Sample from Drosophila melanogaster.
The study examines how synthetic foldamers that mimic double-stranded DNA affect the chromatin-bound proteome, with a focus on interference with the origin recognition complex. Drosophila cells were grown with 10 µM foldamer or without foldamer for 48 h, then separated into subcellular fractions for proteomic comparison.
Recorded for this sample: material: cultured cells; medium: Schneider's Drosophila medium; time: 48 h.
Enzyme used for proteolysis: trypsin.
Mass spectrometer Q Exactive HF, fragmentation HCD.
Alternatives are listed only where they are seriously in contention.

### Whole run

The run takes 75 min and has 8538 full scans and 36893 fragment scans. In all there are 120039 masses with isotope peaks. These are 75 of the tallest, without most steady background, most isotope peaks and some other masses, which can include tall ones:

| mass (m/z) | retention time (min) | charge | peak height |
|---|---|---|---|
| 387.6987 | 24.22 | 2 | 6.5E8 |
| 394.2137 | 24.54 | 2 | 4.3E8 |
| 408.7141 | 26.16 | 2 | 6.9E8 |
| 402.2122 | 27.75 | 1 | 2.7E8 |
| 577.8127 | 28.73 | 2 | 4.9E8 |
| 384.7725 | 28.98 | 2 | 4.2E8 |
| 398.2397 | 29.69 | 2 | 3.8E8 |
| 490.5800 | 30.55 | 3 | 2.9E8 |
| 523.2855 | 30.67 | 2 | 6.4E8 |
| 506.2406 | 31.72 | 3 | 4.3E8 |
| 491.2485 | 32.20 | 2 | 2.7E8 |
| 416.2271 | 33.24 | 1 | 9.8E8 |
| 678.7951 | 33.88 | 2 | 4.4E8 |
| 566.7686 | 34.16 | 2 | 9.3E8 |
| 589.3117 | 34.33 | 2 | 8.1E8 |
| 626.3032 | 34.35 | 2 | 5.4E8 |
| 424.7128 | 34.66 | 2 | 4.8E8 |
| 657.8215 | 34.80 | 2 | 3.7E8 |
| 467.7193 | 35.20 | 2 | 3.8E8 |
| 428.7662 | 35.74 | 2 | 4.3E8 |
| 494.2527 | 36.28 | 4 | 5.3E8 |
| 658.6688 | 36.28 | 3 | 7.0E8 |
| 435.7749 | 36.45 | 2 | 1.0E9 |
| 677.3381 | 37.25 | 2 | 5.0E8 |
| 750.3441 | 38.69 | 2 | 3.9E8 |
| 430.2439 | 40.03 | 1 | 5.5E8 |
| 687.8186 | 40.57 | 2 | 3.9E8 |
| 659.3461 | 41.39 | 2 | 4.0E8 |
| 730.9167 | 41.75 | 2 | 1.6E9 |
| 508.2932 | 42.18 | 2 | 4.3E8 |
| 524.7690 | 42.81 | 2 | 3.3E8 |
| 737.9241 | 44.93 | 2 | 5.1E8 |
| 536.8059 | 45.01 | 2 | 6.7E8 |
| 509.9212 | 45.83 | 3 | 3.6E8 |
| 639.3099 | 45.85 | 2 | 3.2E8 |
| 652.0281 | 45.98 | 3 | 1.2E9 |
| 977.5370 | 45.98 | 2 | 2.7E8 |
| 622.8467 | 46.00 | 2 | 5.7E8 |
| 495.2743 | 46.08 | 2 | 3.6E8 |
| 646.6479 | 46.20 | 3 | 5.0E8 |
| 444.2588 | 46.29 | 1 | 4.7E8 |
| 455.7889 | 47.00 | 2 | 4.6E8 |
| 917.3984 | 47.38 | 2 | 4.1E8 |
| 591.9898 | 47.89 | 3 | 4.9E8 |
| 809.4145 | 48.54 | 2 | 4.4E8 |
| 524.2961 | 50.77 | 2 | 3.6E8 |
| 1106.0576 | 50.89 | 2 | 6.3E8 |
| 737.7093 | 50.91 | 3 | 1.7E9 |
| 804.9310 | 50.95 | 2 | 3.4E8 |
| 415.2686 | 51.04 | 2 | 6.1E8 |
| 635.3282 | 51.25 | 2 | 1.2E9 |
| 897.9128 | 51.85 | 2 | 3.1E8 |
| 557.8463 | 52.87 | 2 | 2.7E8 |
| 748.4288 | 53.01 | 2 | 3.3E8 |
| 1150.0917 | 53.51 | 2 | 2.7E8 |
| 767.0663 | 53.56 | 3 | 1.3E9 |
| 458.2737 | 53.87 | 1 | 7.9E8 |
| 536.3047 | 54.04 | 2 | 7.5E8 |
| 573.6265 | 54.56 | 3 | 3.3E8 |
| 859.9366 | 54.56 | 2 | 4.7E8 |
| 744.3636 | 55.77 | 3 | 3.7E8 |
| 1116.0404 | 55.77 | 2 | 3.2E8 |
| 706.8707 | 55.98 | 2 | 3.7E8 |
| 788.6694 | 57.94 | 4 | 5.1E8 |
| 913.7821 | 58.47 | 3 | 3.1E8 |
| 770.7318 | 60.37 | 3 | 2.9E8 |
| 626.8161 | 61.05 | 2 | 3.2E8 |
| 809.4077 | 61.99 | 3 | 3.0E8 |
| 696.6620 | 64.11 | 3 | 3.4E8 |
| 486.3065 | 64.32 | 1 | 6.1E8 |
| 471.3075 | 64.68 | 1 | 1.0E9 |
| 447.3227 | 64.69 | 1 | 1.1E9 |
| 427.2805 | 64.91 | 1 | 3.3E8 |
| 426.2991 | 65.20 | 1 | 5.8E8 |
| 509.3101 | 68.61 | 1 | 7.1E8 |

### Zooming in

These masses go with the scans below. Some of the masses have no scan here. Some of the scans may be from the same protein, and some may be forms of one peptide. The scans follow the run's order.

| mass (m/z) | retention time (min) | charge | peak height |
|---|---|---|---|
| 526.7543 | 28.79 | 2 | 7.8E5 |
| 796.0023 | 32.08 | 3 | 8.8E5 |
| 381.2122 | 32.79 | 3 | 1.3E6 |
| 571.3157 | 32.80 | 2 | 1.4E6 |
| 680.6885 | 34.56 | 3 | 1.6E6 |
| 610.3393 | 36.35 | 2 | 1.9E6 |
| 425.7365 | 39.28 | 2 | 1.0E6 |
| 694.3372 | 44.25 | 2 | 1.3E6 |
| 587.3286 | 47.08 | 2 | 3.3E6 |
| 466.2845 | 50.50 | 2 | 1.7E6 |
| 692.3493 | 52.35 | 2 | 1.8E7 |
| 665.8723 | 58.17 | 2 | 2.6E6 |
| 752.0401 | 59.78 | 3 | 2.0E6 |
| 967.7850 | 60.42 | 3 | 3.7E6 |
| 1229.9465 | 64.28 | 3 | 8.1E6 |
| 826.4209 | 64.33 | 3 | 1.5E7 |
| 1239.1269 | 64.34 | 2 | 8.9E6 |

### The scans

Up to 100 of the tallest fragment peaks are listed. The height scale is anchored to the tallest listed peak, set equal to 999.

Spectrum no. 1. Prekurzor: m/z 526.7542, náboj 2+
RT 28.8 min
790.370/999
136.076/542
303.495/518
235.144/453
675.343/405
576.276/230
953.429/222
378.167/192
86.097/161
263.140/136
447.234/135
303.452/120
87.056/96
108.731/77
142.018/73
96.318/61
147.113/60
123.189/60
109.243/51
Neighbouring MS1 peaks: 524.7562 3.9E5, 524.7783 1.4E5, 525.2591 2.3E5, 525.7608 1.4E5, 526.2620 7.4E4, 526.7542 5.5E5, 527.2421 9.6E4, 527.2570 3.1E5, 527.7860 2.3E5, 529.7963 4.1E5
Plausible peptides:
1. VYDVENTGR - near certain, 99%
Source protein: Calpain-A (CalpA, Q11002)
Identified fragments: 87.056 immonium N, 136.076 immonium Y, 235.144 a2, 263.140 b2, 378.167 b3, 447.234 y4, 576.276 y5, 675.343 y6, 790.370 y7, 953.429 y8

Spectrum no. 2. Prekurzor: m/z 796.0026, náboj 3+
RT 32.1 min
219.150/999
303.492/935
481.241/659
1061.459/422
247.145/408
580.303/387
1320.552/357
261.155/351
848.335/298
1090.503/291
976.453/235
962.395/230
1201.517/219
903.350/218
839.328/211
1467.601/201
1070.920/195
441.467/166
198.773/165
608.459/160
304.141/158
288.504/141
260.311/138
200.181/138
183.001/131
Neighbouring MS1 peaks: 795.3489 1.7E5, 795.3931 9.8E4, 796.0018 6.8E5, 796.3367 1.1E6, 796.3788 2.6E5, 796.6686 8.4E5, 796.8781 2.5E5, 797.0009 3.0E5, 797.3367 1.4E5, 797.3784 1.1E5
Plausible peptides:
1. VFSETQNNM(ox)EENDDHVGYGGK - very likely, 90%
Source protein: Calpain-A (CalpA, Q11002)
Identified fragments: 219.150 a2, 247.145 b2, 261.155 y3, 481.241 y5, 580.303 y6, 839.328 y15-NH3^2, 903.350 y16-NH3^2, 962.395 y17^2, 1061.459 y10

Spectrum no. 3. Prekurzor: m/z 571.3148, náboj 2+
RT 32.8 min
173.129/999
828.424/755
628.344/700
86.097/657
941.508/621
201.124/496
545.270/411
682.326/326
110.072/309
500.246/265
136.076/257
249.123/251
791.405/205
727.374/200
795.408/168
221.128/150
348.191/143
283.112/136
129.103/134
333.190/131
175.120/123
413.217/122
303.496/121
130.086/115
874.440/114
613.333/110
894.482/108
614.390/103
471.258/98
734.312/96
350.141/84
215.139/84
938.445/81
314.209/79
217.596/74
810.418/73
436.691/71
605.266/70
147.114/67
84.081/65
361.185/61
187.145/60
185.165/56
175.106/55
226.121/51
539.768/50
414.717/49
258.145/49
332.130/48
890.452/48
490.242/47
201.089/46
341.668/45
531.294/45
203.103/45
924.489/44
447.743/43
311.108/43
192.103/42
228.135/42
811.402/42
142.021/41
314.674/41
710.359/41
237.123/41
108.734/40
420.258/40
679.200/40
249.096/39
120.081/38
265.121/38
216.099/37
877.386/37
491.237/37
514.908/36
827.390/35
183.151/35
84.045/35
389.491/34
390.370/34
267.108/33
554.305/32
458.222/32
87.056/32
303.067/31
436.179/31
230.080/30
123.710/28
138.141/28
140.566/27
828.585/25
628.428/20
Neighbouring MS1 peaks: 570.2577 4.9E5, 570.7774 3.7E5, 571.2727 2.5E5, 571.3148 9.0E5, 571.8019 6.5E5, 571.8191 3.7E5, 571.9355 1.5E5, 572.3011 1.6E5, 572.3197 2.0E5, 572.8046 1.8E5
Plausible peptides:
1. SIITNISHEK - near certain, 99%
Source protein: Lethal(2) giant larvae protein (l(2)gl, P08111)
Identified fragments: 84.045 immonium E-H2O, 84.081 immonium K-NH3, 86.097 immonium L/I, 87.056 immonium N, 110.072 immonium H, 129.103 y1-H2O, 130.086 y1-NH3, 147.114 y1, 173.129 a2, 187.145 internal IT-CO, 201.124 b2, 215.139 internal IT, 216.099 internal TN, 228.135 internal NI, 258.145 y2-H2O, 267.108 internal HE, 314.209 b3, 413.217 y3, 414.717 y7^2, 471.258 y8^2, 500.246 y4, 613.333 y5, 727.374 y6, 810.418 y7-H2O, 811.402 y7-NH3, 828.424 y7, 924.489 y8-NH3, 941.508 y8
Likely interfering peptide: TFVIHPDTGR/2 at m/z 571.80, with 175.120 y1, 249.123 b2, 333.190 y3, 348.191 b3, 545.270 y5, 682.326 y6, 795.408 y7, 894.482 y8

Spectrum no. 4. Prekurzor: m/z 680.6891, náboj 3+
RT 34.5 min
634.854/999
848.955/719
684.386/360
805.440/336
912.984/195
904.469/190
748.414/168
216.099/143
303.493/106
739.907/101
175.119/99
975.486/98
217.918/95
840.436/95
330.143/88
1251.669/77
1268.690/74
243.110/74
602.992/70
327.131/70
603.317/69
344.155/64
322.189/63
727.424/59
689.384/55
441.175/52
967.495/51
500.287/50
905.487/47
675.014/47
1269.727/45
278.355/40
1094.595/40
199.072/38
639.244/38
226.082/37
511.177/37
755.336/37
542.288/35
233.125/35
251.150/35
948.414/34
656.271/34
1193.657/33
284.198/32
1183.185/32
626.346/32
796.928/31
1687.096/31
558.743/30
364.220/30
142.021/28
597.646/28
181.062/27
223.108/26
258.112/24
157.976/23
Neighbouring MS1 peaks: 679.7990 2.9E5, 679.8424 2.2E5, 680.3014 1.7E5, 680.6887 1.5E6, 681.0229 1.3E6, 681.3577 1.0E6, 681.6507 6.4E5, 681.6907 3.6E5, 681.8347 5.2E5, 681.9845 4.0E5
Plausible peptides:
1. TNQSNQVPTTLEARPVER - near certain, 99%
Source protein: Lethal(2) giant larvae protein (l(2)gl, P08111)
Identified fragments: 175.119 y1, 199.072 b2-NH3, 216.099 b2, 243.110 internal NQ, 327.131 b3-NH3, 330.143 internal NQS, 344.155 b3, 364.220 y6^2, 500.287 y4, 542.288 internal PTTLE, 626.346 y11-NH3^2, 634.854 y11^2, 656.271 b6-NH3, 675.014 precursor-NH3^3, 684.386 y12^2, 727.424 y6, 739.907 y13-NH3^2, 748.414 y13^2, 755.336 b7-NH3, 796.928 y14-NH3^2, 805.440 y14^2, 840.436 y15-NH3^2, 848.955 y15^2, 904.469 y16-NH3^2, 912.984 y16^2, 1251.669 y11-NH3, 1268.690 y11

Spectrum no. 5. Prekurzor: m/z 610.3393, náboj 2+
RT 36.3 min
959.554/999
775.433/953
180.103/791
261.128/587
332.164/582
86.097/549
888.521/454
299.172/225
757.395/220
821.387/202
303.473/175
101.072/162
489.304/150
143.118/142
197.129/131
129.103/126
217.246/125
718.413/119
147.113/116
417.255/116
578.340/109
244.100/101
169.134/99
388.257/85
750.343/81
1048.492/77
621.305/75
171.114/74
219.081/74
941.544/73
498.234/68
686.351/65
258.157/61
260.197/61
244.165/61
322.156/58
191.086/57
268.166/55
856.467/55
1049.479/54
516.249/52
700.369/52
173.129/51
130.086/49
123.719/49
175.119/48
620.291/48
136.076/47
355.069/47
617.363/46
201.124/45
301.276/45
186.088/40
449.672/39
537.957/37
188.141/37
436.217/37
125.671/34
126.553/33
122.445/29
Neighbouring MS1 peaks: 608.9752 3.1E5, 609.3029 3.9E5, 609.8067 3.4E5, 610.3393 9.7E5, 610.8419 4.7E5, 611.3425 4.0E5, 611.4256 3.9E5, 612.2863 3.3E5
Plausible peptides:
1. LM(ox)AIGTQTGALK - near certain, 99%
Source protein: Lethal(2) giant larvae protein (l(2)gl, P08111)
Identified fragments: 86.097 immonium L/I, 101.072 immonium Q, 129.103 y1-H2O, 130.086 y1-NH3, 143.118 internal IG-CO, 147.113 y1, 171.114 internal IG, 191.086 internal M(ox)A-CO, 197.129 b2-CH4SO, 219.081 internal M(ox)A, 260.197 y2, 261.128 b2, 268.166 b3-CH4SO, 332.164 b3, 388.257 y4, 489.304 y5, 578.340 precursor-CH4SO^2, 617.363 y6, 718.413 y7, 775.433 y8, 888.521 y9, 941.544 y10-H2O, 959.554 y10

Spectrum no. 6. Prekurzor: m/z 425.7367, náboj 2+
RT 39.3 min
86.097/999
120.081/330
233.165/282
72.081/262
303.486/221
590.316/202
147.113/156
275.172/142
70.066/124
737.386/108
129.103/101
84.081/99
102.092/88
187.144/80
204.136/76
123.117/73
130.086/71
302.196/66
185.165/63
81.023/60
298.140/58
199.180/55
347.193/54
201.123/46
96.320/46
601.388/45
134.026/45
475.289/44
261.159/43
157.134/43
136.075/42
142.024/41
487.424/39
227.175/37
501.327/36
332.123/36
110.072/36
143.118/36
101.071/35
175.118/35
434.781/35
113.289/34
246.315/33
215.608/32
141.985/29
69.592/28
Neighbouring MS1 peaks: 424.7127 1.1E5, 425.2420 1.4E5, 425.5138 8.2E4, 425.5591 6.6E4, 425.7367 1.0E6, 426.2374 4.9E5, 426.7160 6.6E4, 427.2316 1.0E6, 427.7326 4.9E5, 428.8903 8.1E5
Plausible peptides:
1. LFDSIAGK - near certain, 99%
Source protein: Calpain-A (CalpA, Q11002)
Identified fragments: 84.081 immonium K-NH3, 86.097 immonium L/I, 120.081 immonium F, 129.103 y1-H2O, 130.086 y1-NH3, 147.113 y1, 201.123 internal SI, 204.136 y2, 233.165 a2, 261.159 b2, 275.172 y3, 475.289 y5, 590.316 y6, 737.386 y7

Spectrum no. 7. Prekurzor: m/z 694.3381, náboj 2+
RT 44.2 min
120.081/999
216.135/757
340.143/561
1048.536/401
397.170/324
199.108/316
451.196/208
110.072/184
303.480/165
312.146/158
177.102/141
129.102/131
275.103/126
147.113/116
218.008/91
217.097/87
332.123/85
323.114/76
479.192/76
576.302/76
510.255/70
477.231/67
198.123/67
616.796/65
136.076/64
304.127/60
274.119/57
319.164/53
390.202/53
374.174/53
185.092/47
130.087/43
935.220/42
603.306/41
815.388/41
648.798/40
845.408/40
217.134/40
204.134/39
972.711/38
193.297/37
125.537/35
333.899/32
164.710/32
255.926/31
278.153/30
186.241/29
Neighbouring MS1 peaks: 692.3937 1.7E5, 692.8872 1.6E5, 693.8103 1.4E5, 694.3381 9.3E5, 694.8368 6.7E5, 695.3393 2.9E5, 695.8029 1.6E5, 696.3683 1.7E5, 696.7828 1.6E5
Plausible peptides: no confident match

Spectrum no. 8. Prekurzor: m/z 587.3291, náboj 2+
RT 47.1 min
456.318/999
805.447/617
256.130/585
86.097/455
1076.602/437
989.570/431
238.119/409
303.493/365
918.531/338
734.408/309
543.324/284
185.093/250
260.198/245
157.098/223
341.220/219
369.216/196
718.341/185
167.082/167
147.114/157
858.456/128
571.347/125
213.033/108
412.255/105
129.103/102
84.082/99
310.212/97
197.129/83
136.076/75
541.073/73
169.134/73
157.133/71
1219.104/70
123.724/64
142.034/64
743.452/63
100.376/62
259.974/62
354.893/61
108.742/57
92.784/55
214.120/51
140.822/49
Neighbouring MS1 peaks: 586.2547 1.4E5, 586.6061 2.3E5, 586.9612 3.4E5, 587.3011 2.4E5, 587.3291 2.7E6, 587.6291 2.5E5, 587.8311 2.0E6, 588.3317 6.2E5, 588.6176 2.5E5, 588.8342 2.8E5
Plausible peptides:
1. PSALAYDPVLK - near certain, 99%
Source protein: Lethal(2) giant larvae protein (l(2)gl, P08111)
Identified fragments: 84.082 immonium K-NH3, 86.097 immonium L/I, 129.103 y1-H2O, 136.076 immonium Y, 147.114 y1, 157.098 a2, 167.082 b2-H2O, 169.134 internal PV-CO, 185.093 b2, 197.129 internal PV, 238.119 b3-H2O, 256.130 b3, 260.198 y2, 310.212 internal PVL, 341.220 a4, 369.216 b4, 456.318 y4, 571.347 y5, 718.341 b7, 734.408 y6, 805.447 y7, 918.531 y8, 989.570 y9, 1076.602 y10

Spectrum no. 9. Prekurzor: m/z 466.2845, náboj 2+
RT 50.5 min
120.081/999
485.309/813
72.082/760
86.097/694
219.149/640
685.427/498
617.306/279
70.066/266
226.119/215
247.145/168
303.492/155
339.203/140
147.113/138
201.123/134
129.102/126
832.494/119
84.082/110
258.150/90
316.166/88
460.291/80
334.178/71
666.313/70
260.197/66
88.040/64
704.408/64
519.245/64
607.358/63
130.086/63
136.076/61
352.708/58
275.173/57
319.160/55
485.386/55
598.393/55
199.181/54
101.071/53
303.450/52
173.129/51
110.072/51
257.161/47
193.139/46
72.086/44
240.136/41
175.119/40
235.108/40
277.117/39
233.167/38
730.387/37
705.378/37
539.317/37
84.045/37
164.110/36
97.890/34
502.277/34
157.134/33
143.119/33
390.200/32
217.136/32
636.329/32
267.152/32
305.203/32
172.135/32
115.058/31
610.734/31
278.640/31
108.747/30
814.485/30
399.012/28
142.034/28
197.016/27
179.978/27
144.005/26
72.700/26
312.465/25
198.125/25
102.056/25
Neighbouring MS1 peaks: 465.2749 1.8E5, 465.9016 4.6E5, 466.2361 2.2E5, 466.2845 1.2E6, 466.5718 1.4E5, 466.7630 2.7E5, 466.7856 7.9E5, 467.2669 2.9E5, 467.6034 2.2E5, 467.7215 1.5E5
Plausible peptides:
1. VFSLPQLK - near certain, 99%
Source protein: Lethal(2) giant larvae protein (l(2)gl, P08111)
Identified fragments: 70.066 immonium P, 72.082 immonium V, 84.045 immonium Q-NH3, 84.082 immonium K-NH3, 86.097 immonium L/I, 101.071 immonium Q, 120.081 immonium F, 129.102 y1-H2O, 130.086 y1-NH3, 147.113 y1, 173.129 internal SL-CO, 198.125 internal PQ-CO, 201.123 internal SL, 219.149 a2, 226.119 internal PQ, 235.108 internal FS, 247.145 b2, 260.197 y2, 316.166 b3-H2O, 334.178 b3, 339.203 internal LPQ, 485.309 y4, 598.393 y5, 685.427 y6, 814.485 y7-H2O, 832.494 y7

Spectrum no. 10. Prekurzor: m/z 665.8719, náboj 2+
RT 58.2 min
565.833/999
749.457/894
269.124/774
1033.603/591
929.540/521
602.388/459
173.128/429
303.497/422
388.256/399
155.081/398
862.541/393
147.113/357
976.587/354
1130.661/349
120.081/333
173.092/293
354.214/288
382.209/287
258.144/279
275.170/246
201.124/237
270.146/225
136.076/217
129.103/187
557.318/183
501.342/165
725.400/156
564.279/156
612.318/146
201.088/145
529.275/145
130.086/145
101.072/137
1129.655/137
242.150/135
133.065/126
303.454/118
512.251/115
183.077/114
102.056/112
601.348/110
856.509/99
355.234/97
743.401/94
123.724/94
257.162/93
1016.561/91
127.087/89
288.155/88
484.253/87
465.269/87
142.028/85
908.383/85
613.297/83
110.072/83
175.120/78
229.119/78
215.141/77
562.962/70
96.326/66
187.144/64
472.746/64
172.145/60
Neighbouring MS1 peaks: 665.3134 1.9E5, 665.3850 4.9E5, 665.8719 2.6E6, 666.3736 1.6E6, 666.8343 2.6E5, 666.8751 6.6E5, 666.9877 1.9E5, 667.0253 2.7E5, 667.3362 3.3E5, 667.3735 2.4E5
Plausible peptides:
1. EAPGNLFTILQK - near certain, 99%
Source protein: Calpain-A (CalpA, Q11002)
Identified fragments: 101.072 immonium Q, 102.056 a1, 120.081 immonium F, 127.087 internal PG-CO, 129.103 y1-H2O, 130.086 y1-NH3, 147.113 y1, 155.081 internal PG, 173.092 a2, 183.077 b2-H2O, 187.144 internal TI-CO, 201.088 b2, 215.141 internal TI, 242.150 internal LQ, 257.162 y2-H2O, 258.144 y2-NH3, 269.124 internal PGN, 270.146 a3, 275.170 y2, 355.234 internal ILQ, 382.209 internal PGNL, 388.256 y3, 501.342 y4, 529.275 internal PGNLF, 557.318 y10-NH3^2, 564.279 b6-H2O, 565.833 y10^2, 601.348 y11^2, 602.388 y5, 749.457 y6, 862.541 y7, 976.587 y8, 1033.603 y9, 1130.661 y10

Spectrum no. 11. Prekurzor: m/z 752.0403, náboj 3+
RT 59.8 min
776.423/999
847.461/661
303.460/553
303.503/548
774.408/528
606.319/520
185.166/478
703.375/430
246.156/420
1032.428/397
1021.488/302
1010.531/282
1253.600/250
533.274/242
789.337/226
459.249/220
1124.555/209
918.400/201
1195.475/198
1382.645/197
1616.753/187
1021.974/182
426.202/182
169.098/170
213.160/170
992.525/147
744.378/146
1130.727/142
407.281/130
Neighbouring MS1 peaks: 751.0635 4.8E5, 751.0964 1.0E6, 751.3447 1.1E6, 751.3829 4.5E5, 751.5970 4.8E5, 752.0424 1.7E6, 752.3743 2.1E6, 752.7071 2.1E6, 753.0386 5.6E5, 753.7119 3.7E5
Plausible peptides:
1. VIPAEQSFEENYAGIFHFR - very likely, 90%
Source protein: Calpain-A (CalpA, Q11002)
Identified fragments: 169.098 internal PA, 185.166 a2, 213.160 b2, 426.202 internal PAEQ, 459.249 y3, 606.319 y4, 776.423 y6, 847.461 y7, 1010.531 y8, 1021.488 y17^2, 1124.555 y9, 1253.600 y10, 1382.645 y11, 1616.753 y13

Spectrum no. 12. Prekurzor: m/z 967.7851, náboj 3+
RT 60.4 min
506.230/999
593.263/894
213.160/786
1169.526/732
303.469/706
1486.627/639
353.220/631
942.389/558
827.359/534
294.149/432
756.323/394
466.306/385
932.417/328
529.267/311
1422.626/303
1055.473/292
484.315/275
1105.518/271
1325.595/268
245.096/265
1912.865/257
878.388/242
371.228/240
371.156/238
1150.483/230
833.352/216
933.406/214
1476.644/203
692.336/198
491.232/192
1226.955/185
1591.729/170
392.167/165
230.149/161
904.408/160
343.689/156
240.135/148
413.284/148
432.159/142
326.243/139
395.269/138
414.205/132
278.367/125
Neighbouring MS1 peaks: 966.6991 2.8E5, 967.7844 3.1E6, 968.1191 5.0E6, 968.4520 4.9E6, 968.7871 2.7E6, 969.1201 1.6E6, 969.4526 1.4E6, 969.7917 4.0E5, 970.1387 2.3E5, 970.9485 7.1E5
Plausible peptides:
1. VIISAPSADAPM[+15.9949]FVC[+58.0055]GVNLDAYSPDM[+15.9949]K - very likely, 90%
Source protein: Glyceraldehyde-3-phosphate dehydrogenase 1 (Gapdh1, P07486)
Identified fragments: 213.160 b2, 230.149 y2-CH4SO, 245.096 internal PM[+15.9949], 294.149 y2, 326.243 b3, 371.156 internal PSAD, 392.167 internal PM[+15.9949]F, 395.269 b4-H2O, 413.284 b4, 432.159 internal C[+58.0055]GVN, 466.306 b5-H2O, 484.315 b5, 491.232 internal PM[+15.9949]FV, 506.230 y4, 593.263 y5, 756.323 y6, 827.359 y7, 878.388 y8-CH4SO, 942.389 y8, 1055.473 y9, 1105.518 y10-CH4SO, 1169.526 y10, 1325.595 y12, 1422.626 y13-CH4SO, 1486.627 y13

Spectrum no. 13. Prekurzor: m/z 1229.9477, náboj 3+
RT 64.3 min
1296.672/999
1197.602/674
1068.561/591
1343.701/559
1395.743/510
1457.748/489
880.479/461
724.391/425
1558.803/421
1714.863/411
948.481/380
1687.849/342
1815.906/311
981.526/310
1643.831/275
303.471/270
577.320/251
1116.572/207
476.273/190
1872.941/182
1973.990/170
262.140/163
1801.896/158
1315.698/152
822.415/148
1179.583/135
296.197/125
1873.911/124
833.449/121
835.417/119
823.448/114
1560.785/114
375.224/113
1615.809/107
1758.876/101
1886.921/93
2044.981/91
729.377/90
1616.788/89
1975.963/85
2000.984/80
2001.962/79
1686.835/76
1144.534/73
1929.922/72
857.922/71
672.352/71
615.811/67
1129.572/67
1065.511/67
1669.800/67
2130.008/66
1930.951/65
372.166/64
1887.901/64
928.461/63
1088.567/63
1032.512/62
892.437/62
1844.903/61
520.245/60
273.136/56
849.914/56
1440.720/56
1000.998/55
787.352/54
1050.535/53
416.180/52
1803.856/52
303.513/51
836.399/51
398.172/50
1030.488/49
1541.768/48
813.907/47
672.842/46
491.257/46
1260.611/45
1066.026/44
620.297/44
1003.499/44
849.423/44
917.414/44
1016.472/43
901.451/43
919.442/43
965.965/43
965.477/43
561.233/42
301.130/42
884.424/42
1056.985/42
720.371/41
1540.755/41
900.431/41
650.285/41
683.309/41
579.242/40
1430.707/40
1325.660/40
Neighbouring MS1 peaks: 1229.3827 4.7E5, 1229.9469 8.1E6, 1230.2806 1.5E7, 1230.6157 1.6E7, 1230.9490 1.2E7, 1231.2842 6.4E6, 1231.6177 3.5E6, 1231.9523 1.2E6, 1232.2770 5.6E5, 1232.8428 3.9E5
Plausible peptides:
1. ITVFSERDPANINWASAGAEYVVESTGVFTTIDK - near certain, 99%
Source protein: Glyceraldehyde-3-phosphate dehydrogenase 1 (Gapdh1, P07486)
Identified fragments: 262.140 y2, 273.136 internal NW-CO, 296.197 b3-H2O, 301.130 internal NW, 372.166 internal NWA, 375.224 y3, 476.273 y4, 577.320 y5, 615.811 b11^2, 672.352 b12^2, 720.371 b13-H2O^2, 724.391 y6, 729.377 b13^2, 813.907 b14-NH3^2, 822.415 b14^2, 823.448 y7, 833.449 b7, 835.417 y15-H2O^2, 849.423 b15-NH3^2, 857.922 b15^2, 880.479 y8, 892.437 b16-H2O^2, 901.451 b16^2, 928.461 b17-NH3^2, 948.481 b8, 965.477 b18^2, 981.526 y9, 1000.998 b19^2, 1065.511 b20^2, 1068.561 y10, 1116.572 b10, 1179.583 y11-H2O, 1197.602 y11, 1296.672 y12, 1315.698 a12, 1343.701 b12, 1395.743 y13, 1440.720 b13-NH3, 1457.748 b13, 1541.768 y14-NH3, 1558.803 y14, 1643.831 b14, 1687.849 y15, 1714.863 b15, 1758.876 y16, 1801.896 b16, 1815.906 y17, 1872.941 b17, 1886.921 y18, 1973.990 y19, 2000.984 b19, 2130.008 b20

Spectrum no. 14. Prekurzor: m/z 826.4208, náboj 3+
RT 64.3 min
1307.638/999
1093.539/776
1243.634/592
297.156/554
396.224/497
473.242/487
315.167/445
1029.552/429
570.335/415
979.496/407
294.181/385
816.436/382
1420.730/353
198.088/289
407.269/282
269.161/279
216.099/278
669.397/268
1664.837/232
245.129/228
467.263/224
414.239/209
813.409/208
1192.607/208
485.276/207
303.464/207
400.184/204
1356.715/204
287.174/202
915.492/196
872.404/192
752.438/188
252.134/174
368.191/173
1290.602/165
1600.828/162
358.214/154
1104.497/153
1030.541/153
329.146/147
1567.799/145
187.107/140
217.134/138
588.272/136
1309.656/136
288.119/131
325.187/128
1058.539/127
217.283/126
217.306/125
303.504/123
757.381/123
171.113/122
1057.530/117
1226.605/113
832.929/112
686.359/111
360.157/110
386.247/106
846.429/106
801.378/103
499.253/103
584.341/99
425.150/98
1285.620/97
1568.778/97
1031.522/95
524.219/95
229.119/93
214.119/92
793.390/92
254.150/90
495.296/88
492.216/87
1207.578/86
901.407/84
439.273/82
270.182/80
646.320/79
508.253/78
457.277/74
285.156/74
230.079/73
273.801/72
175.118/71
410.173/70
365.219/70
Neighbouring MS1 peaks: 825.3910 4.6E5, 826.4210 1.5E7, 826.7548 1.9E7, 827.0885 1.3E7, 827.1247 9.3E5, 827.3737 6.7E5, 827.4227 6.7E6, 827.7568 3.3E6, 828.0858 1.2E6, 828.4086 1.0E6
Plausible peptides:
1. GASVVAVNDPFIDVNYM(ox)VYLFK - near certain, 99%
Source protein: Glyceraldehyde-3-phosphate dehydrogenase 1 (Gapdh1, P07486)
Identified fragments: 171.113 internal VA, 187.107 internal SV, 198.088 b3-H2O, 214.119 internal VN, 216.099 b3, 217.134 internal PF-CO, 229.119 internal ID, 230.079 internal ND, 245.129 internal PF, 270.182 internal VVA, 285.156 internal AVN, 287.174 a4, 294.181 y2, 297.156 b4-H2O, 315.167 b4, 329.146 internal VND, 358.214 internal PFI, 360.157 internal DPF, 396.224 b5-H2O, 400.184 internal AVND, 407.269 y3, 410.173 internal YM(ox)V, 414.239 b5, 425.150 internal NYM(ox), 457.277 a6, 467.263 b6-H2O, 473.242 internal DPFI, 485.276 b6, 524.219 internal VNYM(ox), 570.335 y4, 584.341 b7, 669.397 y5, 752.438 y6-CH4SO, 813.409 b9, 816.436 y6, 832.929 y13^2, 915.492 y7-CH4SO, 979.496 y7, 1057.530 b11, 1058.539 b11+i, 1093.539 y8, 1192.607 y9, 1243.634 y10-CH4SO, 1290.602 y10-NH3, 1307.638 y10, 1356.715 y11-CH4SO, 1420.730 y11, 1567.799 y12, 1664.837 y13

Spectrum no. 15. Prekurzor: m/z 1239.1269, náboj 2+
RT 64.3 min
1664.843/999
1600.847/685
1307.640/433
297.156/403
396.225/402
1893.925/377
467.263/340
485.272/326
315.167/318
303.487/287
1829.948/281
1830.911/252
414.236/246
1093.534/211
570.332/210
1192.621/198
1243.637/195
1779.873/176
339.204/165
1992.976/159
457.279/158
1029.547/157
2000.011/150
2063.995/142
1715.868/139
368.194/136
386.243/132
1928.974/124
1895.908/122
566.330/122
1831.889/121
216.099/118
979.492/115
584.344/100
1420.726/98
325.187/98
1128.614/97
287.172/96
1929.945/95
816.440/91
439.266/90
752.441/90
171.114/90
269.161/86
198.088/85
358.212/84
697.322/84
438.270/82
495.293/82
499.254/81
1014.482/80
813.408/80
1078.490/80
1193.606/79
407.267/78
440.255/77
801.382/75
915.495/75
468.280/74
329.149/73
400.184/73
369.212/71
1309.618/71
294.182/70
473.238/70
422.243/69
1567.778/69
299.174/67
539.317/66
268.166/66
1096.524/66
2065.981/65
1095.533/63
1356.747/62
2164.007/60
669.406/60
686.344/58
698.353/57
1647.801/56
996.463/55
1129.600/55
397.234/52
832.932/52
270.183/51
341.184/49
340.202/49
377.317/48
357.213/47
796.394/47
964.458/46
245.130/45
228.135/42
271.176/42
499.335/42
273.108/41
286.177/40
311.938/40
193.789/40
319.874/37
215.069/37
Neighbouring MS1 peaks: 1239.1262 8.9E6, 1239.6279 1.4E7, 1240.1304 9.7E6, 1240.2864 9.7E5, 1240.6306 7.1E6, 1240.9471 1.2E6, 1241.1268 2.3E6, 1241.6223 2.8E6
Same neutral mass as scan 14, in a different charge state and at about the same time. The peaks in common include scan 14's y7, y8, y9, y10, y11, y12, y13 and y13^2.
Plausible peptides:
1. GASVVAVNDPFIDVNYM(ox)VYLFK - near certain, 99%
Source protein: Glyceraldehyde-3-phosphate dehydrogenase 1 (Gapdh1, P07486)
Identified fragments: 171.114 internal VA, 198.088 b3-H2O, 216.099 b3, 245.130 internal PF, 268.166 internal SVV-H2O, 270.183 internal VVA, 286.177 internal SVV, 287.172 a4, 294.182 y2, 297.156 b4-H2O, 315.167 b4, 329.149 internal VND, 357.213 internal ASVV, 358.212 internal PFI, 386.243 a5, 396.225 b5-H2O, 400.184 internal AVND, 407.267 y3, 414.236 b5, 457.279 a6, 467.263 b6-H2O, 473.238 internal DPFI, 485.272 b6, 566.330 b7-H2O, 570.332 y4, 584.344 b7, 669.406 y5, 752.441 y6-CH4SO, 796.394 b9-NH3, 813.408 b9, 816.440 y6, 832.932 y13^2, 915.495 y7-CH4SO, 979.492 y7, 1029.547 y8-CH4SO, 1093.534 y8, 1128.614 y9-CH4SO, 1192.621 y9, 1243.637 y10-CH4SO, 1307.640 y10, 1420.726 y11, 1567.778 y12, 1600.847 y13-CH4SO, 1647.801 y13-NH3, 1664.843 y13, 1715.868 y14-CH4SO, 1779.873 y14, 1893.925 y15, 1928.974 y16-CH4SO, 1992.976 y16, 2000.011 y17-CH4SO, 2063.995 y17

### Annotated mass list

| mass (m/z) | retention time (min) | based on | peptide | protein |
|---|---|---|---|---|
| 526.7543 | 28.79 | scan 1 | VYDVENTGR | CalpA |
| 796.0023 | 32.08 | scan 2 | VFSETQNNM(ox)EENDDHVGYGGK | CalpA |
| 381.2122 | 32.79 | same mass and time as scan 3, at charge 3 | SIITNISHEK | l(2)gl |
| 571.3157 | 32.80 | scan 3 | SIITNISHEK | l(2)gl |
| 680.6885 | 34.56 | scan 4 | TNQSNQVPTTLEARPVER | l(2)gl |
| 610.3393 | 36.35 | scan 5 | LM(ox)AIGTQTGALK | l(2)gl |
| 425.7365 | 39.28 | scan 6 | LFDSIAGK | CalpA |
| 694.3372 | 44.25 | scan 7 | no label | - |
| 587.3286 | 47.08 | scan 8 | PSALAYDPVLK | l(2)gl |
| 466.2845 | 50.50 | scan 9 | VFSLPQLK | l(2)gl |
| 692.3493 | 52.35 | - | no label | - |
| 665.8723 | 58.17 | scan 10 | EAPGNLFTILQK | CalpA |
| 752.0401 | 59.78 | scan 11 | VIPAEQSFEENYAGIFHFR | CalpA |
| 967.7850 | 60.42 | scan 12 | VIISAPSADAPM[+15.9949]FVC[+58.0055]GVNLDAYSPDM[+15.9949]K | Gapdh1 |
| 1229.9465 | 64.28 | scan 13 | ITVFSERDPANINWASAGAEYVVESTGVFTTIDK | Gapdh1 |
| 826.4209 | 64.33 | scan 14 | GASVVAVNDPFIDVNYM(ox)VYLFK | Gapdh1 |
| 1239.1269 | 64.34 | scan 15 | GASVVAVNDPFIDVNYM(ox)VYLFK | Gapdh1 |

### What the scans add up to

- Scans 1, 2, 6, 10 and 11: 5 peptides of Calpain-A (CalpA, Q11002). These scans cover residues 162-180, 257-268, 544-564, 588-595 and 740-748 of its 828 residues.
- Scans 3, 4, 5, 8 and 9: 5 peptides of Lethal(2) giant larvae protein (l(2)gl, P08111). These scans cover residues 38-60, 676-693, 823-830 and 1133-1142 of its 1161 residues.
- Scans 12, 13, 14 and 15: 3 peptides of Glyceraldehyde-3-phosphate dehydrogenase 1 (Gapdh1, P07486). These scans cover residues 24-45, 71-104 and 116-142 of its 332 residues.